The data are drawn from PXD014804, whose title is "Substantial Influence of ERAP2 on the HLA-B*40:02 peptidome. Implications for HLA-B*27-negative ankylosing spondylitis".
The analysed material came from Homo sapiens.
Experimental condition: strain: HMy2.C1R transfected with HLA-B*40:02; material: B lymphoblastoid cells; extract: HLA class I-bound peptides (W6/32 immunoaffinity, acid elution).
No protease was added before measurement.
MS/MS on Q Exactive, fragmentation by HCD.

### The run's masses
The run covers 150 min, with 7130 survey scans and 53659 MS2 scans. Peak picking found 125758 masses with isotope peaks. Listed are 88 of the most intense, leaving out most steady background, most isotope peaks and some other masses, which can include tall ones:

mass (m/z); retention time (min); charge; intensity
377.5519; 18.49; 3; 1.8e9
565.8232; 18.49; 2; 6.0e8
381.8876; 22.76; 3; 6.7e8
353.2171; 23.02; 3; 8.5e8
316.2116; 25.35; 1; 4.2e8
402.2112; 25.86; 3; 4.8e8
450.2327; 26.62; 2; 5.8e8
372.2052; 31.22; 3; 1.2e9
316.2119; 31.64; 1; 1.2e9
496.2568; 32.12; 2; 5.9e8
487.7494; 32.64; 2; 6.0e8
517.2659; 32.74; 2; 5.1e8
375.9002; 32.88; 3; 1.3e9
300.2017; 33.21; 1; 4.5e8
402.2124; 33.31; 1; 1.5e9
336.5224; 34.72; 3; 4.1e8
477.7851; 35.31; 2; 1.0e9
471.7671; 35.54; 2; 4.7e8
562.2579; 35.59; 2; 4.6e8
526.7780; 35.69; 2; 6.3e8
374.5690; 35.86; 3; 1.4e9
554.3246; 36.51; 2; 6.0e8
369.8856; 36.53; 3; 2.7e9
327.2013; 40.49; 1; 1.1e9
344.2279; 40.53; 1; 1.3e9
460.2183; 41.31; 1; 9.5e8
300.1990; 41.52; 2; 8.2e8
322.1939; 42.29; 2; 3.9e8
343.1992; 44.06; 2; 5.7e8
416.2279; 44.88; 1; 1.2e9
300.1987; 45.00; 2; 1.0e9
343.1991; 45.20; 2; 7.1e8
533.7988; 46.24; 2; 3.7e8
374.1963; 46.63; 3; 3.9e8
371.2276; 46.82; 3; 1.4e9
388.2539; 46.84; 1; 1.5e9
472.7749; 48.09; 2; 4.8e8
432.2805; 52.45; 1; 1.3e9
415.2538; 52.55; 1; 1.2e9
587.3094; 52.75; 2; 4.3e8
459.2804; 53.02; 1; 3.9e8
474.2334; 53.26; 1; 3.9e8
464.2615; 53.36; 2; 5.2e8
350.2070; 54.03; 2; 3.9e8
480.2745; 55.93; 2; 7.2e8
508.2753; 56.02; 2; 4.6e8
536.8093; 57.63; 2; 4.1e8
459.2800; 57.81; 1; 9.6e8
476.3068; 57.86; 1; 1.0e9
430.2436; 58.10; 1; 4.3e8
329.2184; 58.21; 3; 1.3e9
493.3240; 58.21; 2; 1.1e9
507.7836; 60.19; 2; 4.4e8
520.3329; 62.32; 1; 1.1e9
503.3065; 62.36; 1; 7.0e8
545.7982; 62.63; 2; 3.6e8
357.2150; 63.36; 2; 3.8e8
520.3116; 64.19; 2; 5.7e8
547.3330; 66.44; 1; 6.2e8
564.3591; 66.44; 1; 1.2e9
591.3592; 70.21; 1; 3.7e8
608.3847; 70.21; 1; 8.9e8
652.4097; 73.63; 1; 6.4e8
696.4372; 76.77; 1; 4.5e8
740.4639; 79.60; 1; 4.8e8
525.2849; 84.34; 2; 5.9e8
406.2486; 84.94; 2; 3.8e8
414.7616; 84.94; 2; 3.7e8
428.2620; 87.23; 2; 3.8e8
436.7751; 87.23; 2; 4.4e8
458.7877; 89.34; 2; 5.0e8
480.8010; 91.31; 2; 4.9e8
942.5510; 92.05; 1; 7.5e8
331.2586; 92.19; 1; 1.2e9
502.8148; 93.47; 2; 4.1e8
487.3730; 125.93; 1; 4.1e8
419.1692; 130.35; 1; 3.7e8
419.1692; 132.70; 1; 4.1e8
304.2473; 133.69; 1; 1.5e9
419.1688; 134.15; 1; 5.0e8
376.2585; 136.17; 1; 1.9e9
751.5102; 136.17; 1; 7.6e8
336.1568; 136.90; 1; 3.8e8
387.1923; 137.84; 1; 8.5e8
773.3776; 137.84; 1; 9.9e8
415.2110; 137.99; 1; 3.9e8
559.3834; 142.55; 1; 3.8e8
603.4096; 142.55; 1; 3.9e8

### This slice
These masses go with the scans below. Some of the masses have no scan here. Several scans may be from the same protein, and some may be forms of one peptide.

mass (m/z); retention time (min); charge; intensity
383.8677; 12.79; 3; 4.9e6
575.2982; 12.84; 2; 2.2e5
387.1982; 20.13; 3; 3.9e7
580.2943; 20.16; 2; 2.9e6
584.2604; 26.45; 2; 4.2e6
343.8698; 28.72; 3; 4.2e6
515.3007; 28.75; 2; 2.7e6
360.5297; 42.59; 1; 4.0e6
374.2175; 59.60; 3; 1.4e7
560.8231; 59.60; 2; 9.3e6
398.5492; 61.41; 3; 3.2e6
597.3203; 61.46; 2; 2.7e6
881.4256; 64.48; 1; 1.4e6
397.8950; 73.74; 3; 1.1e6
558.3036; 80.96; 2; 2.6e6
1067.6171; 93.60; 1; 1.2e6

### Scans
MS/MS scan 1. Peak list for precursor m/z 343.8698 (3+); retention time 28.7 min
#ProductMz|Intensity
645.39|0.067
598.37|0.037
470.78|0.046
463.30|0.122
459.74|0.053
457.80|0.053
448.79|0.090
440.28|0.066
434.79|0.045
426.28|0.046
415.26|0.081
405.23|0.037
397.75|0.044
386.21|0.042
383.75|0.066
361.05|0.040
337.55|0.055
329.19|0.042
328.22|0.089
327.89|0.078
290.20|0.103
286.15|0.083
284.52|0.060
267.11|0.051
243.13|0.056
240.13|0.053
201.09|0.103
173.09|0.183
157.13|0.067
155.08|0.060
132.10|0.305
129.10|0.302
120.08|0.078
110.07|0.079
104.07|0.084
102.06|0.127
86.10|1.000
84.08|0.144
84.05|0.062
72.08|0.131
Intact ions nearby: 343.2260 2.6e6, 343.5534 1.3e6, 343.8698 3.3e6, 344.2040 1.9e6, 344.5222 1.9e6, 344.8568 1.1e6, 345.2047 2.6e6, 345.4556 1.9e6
Assignments:
| m/z | ion |
|---|---|
| 132.10 | y1 +L |
| 645.39 | y5 |
| 415.26 | y7^2 +AL |
| 201.09 | b2 +AE |
| 243.13 | y2-18 |
| 470.78 | y8-18^2 |
| 173.09 | a2 |
| 84.05 | imm E-18 |
| 84.08 | imm K-17 |
| 86.10 | imm L/I |
| 102.06 | imm E |
Top candidate: AEALKQKEL
Estimated confidence: 90%
Runners-up: none in contention
From: Microfibrillar-associated protein 1 (MFAP1, P55081)

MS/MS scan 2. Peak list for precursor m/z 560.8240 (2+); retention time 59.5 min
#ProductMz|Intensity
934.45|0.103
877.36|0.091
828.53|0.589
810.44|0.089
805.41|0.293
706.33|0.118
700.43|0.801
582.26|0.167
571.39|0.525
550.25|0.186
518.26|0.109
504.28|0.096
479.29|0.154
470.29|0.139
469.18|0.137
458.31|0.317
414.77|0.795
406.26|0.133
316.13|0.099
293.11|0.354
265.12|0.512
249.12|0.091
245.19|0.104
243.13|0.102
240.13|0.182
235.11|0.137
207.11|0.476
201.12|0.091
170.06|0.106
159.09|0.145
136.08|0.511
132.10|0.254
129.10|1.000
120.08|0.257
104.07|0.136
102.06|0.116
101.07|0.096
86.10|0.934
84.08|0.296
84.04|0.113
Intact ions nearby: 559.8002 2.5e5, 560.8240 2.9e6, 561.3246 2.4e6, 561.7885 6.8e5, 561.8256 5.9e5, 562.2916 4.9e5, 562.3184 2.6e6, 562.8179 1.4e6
Assignments:
| m/z | ion |
|---|---|
| 132.10 | y1 +L |
| 245.19 | y2 +L |
| 458.31 | y4 +GR |
| 571.39 | y5 +L |
| 700.43 | y6 +E |
| 828.53 | y7 +K |
| 414.77 | y7^2 |
| 479.29 | y8^2 +E |
| 293.11 | b2 +YE |
| 550.25 | b4 +KE |
| 406.26 | y7-17^2 |
| 470.29 | y8-18^2 |
| 265.12 | a2 |
| 243.13 | internal EL |
| 84.04 | imm E-18 |
| 84.08 | imm K-17 |
| 86.10 | imm L/I |
| 102.06 | imm E |
| 136.08 | imm Y |
Top candidate: YEKELGRLL
Estimated confidence: 99%
Runners-up: none in contention
From: Interferon-induced protein with tetratricopeptide repeats 3 (IFIT3, O14879)

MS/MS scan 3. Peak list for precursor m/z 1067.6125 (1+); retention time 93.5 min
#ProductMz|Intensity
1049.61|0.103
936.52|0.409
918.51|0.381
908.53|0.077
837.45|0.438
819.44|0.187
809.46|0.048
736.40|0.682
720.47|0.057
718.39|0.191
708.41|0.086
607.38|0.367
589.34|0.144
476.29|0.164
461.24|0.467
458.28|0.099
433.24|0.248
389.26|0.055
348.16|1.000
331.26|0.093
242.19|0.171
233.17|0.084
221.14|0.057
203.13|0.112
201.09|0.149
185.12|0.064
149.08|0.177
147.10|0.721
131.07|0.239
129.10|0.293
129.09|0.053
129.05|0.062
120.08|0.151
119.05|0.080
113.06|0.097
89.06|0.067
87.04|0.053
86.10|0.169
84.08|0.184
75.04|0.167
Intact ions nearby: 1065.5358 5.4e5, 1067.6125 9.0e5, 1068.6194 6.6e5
Assignments:
| m/z | ion |
|---|---|
| 607.38 | y5 |
| 720.47 | y6 +I |
| 201.09 | b2 +AE |
| 348.16 | b3 +F |
| 461.24 | b4 +I |
| 736.40 | b6 +KF |
| 837.45 | b7 +T |
| 936.52 | b8 +V |
| 718.39 | b6-18 |
| 819.44 | b7-18 |
| 918.51 | b8-18 |
| 433.24 | a4 |
| 708.41 | a6 |
| 809.46 | a7 |
| 908.53 | a8 |
| 1049.61 | parent-18 |
| 242.19 | internal IK |
| 389.26 | internal FIK |
| 476.29 | internal KFTV |
| 84.08 | imm K-17 |
| 86.10 | imm L/I |
| 120.08 | imm F |
Top candidate: AEFIKFTVI
Estimated confidence: 99%
Runners-up: none in contention
From: General transcription factor II-I (GTF2I, P78347) (or a close relative)

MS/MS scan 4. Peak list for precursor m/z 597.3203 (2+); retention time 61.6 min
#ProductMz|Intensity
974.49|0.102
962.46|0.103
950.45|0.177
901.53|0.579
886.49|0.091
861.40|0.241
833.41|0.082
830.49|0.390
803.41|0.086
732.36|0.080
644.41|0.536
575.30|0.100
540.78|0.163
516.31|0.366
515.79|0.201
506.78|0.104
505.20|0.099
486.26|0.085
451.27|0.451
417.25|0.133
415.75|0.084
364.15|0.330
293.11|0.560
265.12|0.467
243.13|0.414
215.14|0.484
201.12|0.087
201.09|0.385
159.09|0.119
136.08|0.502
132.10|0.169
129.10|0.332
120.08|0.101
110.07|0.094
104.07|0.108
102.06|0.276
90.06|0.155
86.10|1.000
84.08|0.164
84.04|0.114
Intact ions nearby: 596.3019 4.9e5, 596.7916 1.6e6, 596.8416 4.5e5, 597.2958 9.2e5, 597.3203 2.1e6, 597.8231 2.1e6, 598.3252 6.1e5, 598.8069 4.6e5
Assignments:
| m/z | ion |
|---|---|
| 132.10 | y1 +L |
| 417.25 | y3 +RE |
| 516.31 | y4 +V |
| 644.41 | y5 +K |
| 830.49 | y6 +W |
| 415.75 | y6^2 |
| 901.53 | y7 +A |
| 451.27 | y7^2 |
| 515.79 | y8^2 +E |
| 293.11 | b2 +YE |
| 364.15 | b3 +A |
| 243.13 | y2-18 |
| 506.78 | y8-18^2 |
| 265.12 | a2 |
| 201.09 | internal EA |
| 84.04 | imm E-18 |
| 84.08 | imm K-17 |
| 86.10 | imm L/I |
| 102.06 | imm E |
| 136.08 | imm Y |
| 159.09 | imm W |
Top candidate: YEAWKVREL
Estimated confidence: 99%
Runners-up: none in contention
From: Microfibrillar-associated protein 1 (MFAP1, P55081)

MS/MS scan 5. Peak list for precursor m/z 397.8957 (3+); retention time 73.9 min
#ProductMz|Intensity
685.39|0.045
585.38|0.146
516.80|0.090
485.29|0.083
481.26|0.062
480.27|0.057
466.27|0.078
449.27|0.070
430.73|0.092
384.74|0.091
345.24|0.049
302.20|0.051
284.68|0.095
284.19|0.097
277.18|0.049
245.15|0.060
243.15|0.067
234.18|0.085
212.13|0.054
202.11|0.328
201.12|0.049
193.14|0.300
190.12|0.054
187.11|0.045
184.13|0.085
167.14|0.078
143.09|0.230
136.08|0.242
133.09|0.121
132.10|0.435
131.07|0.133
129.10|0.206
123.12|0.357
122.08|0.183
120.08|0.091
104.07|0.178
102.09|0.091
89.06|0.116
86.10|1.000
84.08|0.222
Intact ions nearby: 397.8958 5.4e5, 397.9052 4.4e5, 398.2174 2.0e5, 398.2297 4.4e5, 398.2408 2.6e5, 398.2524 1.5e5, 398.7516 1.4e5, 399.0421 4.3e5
Assignments:
| m/z | ion |
|---|---|
| 132.10 | y1 +L |
| 485.29 | b4 |
| 243.15 | b4^2 |
| 430.73 | b7^2 +FLD |
| 480.27 | b8^2 +V |
| 84.08 | imm K-17 |
| 86.10 | imm L/I |
| 120.08 | imm F |
Top candidate: AERKFLDVTL
Estimated confidence: 90%
Runners-up: none in contention
From: Kelch-like protein 21 (KLHL21, Q9UJP4)

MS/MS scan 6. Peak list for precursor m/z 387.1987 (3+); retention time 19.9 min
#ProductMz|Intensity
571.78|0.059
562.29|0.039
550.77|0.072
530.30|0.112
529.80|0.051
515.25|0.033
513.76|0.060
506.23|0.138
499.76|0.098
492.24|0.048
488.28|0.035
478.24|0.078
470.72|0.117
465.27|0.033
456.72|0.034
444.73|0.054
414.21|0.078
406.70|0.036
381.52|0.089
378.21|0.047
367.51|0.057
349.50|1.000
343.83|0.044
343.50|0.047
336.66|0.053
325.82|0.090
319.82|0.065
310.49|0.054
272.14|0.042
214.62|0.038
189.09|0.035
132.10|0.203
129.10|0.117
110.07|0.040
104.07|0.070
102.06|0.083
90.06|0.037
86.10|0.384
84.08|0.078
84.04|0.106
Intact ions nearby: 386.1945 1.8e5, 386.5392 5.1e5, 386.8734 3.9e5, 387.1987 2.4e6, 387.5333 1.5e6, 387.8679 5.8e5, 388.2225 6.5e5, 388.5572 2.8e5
Assignments:
| m/z | ion |
|---|---|
| 132.10 | y1 +L |
| 488.28 | y4 +REA |
| 444.73 | y7^2 +RED |
| 272.14 | b2 +RD |
| 214.62 | b3^2 +R |
| 336.66 | b5^2 +ED |
| 470.72 | b7-17^2 |
| 506.23 | b8-17^2 |
| 381.52 | parent-17^3 |
| 84.04 | imm E-18 |
| 86.10 | imm L/I |
| 102.06 | imm E |
Top candidate: RDREDREAL
Estimated confidence: 99%
Runners-up: none in contention
From: Microfibrillar-associated protein 1 (MFAP1, P55081)

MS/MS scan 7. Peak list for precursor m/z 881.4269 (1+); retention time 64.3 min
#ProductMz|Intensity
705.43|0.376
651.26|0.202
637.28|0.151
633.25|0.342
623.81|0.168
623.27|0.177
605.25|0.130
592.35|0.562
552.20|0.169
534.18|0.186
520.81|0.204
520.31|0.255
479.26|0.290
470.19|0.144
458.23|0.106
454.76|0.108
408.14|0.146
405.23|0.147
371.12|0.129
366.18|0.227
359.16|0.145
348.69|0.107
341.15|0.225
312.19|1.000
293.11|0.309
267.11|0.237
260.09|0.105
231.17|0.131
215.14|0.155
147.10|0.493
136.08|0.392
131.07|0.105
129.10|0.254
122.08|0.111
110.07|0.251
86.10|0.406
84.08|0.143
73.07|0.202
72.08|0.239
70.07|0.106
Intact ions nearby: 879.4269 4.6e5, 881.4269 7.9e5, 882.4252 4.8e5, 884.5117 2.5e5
Assignments:
| m/z | ion |
|---|---|
| 231.17 | y2 +VL |
| 293.11 | b2 +YE |
| 408.14 | b3 +D |
| 552.20 | b5 +GS |
| 651.26 | b6 +V |
| 534.18 | b5-18 |
| 633.25 | b6-18 |
| 623.27 | a6 |
| 260.09 | internal DGS |
| 359.16 | internal DGSV |
| 72.08 | imm V |
| 86.10 | imm L/I |
| 136.08 | imm Y |
Top candidate: YEDGSVVL
Estimated confidence: 95%
Runners-up: none in contention
From: Guanine nucleotide-binding protein subunit beta-like protein 1 (GNB1L, Q9BYB4)

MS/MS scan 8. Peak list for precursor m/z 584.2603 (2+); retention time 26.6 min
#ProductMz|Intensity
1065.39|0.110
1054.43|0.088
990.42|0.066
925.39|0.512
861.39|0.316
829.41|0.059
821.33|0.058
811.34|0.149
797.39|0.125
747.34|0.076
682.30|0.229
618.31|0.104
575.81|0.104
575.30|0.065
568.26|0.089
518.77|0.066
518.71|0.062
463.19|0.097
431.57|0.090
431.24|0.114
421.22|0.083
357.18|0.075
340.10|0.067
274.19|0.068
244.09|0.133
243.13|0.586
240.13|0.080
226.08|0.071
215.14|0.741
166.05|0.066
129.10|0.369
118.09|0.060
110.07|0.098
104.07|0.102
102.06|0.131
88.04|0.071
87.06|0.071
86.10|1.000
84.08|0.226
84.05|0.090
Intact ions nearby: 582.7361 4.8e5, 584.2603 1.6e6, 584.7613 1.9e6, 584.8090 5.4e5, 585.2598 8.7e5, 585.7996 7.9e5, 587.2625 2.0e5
Assignments: none
Top candidate: unknown

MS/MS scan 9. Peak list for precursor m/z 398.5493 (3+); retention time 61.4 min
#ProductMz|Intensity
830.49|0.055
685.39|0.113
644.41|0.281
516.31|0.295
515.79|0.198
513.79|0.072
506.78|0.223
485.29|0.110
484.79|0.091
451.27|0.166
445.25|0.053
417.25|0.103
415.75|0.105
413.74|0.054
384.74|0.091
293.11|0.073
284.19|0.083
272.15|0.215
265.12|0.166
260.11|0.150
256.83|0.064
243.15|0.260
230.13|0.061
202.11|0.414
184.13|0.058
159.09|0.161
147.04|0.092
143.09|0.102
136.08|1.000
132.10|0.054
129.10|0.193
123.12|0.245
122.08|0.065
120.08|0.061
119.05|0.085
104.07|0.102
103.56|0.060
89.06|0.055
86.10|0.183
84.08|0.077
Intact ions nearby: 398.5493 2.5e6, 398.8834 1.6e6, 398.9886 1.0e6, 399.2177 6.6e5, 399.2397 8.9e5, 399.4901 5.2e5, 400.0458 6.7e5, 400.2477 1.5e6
Same neutral mass as scan 4, in a different charge state and at about the same time. Shared peaks include that scan's y1, y3, y4, y5, y6, y6^2, y7^2 and y8^2.
Assignments:
| m/z | ion |
|---|---|
| 132.10 | y1 +L |
| 417.25 | y3 +RE |
| 516.31 | y4 +V |
| 644.41 | y5 +K |
| 830.49 | y6 +W |
| 415.75 | y6^2 |
| 451.27 | y7^2 +A |
| 515.79 | y8^2 +E |
| 293.11 | b2 +YE |
| 506.78 | y8-18^2 |
| 265.12 | a2 |
| 485.29 | internal AWKV |
| 84.08 | imm K-17 |
| 86.10 | imm L/I |
| 136.08 | imm Y |
| 159.09 | imm W |
Top candidate: YEAWKVREL
Estimated confidence: 99%
Runners-up: none in contention
From: Microfibrillar-associated protein 1 (MFAP1, P55081)

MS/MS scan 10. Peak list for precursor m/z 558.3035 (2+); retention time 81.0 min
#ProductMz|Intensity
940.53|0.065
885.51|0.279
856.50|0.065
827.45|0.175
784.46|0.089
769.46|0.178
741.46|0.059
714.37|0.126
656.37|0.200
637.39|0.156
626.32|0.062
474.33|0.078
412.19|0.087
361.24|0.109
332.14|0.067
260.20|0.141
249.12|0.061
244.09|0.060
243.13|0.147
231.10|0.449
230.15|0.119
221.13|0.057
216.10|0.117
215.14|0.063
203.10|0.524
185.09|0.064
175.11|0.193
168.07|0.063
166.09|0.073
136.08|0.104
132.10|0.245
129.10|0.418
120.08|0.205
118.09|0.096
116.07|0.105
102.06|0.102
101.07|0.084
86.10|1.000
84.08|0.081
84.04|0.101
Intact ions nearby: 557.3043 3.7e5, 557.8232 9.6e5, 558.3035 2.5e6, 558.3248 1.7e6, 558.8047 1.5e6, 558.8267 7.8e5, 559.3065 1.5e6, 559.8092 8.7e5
Assignments:
| m/z | ion |
|---|---|
| 132.10 | y1 +L |
| 260.20 | y2 +K |
| 361.24 | y3 +T |
| 474.33 | y4 +L |
| 637.39 | y5 +Y |
| 784.46 | y6 +F |
| 885.51 | y7 +T |
| 231.10 | b2 +TE |
| 332.14 | b3 +T |
| 203.10 | a2 |
| 215.14 | internal LT |
| 221.13 | internal TF-28 |
| 230.15 | internal TK |
| 249.12 | internal TF |
| 412.19 | internal TFY |
| 84.04 | imm E-18 |
| 84.08 | imm K-17 |
| 86.10 | imm L/I |
| 102.06 | imm E |
| 120.08 | imm F |
| 136.08 | imm Y |
Top candidate: TETFYLTKL
Estimated confidence: 99%
Runners-up: none in contention
From: Rho GTPase-activating protein 4 (ARHGAP4, P98171)

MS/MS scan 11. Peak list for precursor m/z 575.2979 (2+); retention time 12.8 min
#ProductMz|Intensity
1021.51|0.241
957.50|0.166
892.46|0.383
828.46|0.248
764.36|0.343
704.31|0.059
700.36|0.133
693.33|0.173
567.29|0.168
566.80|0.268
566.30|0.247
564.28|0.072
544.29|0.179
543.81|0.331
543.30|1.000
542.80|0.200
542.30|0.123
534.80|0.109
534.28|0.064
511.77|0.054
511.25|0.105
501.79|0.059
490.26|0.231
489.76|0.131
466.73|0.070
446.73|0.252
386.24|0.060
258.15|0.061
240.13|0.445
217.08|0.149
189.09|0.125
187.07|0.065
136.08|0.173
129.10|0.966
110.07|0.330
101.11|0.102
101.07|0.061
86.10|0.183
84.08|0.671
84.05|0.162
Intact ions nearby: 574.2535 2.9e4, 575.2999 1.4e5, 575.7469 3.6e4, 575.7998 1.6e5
Assignments:
| m/z | ion |
|---|---|
| 564.28 | y4 |
| 693.33 | y5 +E |
| 764.36 | y6 +A |
| 892.46 | y7 +K |
| 446.73 | y7^2 |
| 1021.51 | y8 +E |
| 511.25 | y8^2 |
| 258.15 | b2 +KE |
| 386.24 | b3 +K |
| 828.46 | b7 |
| 700.36 | y6-64 |
| 957.50 | y8-64 |
| 240.13 | b2-18 |
| 101.11 | a1 |
| 543.30 | parent-64^2 |
| 566.30 | parent-18^2 |
| 84.05 | imm E-18 |
| 84.08 | imm K-17 |
| 86.10 | imm L/I |
| 566.80 | parent-18^2 iso1 |
Top candidate: KEKAEIERM(ox)
Estimated confidence: 90%
Runners-up: none in contention
From: Microfibrillar-associated protein 1 (MFAP1, P55081)

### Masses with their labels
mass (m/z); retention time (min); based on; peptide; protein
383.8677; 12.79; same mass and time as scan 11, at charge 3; KEKAEIERM(ox); MFAP1
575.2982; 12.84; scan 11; KEKAEIERM(ox); MFAP1
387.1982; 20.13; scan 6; RDREDREAL; MFAP1
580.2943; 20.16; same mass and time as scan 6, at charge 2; RDREDREAL; MFAP1
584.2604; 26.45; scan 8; unknown; -
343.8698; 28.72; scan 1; AEALKQKEL; MFAP1
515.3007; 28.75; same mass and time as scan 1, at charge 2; AEALKQKEL; MFAP1
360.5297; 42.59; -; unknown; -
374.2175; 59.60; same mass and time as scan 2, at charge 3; YEKELGRLL; IFIT3
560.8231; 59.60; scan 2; YEKELGRLL; IFIT3
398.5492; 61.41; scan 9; YEAWKVREL; MFAP1
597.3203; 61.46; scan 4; YEAWKVREL; MFAP1
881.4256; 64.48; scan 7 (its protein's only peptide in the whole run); YEDGSVVL; GNB1L (rests on one peptide)
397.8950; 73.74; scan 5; AERKFLDVTL; KLHL21
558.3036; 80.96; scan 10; TETFYLTKL; ARHGAP4
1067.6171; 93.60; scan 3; AEFIKFTVI; GTF2I (or a close relative)

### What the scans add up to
- Scans 1, 4, 6, 9 and 11: 4 peptides of Microfibrillar-associated protein 1 (MFAP1, P55081). These scans cover residues 217-225, 276-284, 289-297 and 299-307 of its 439 residues.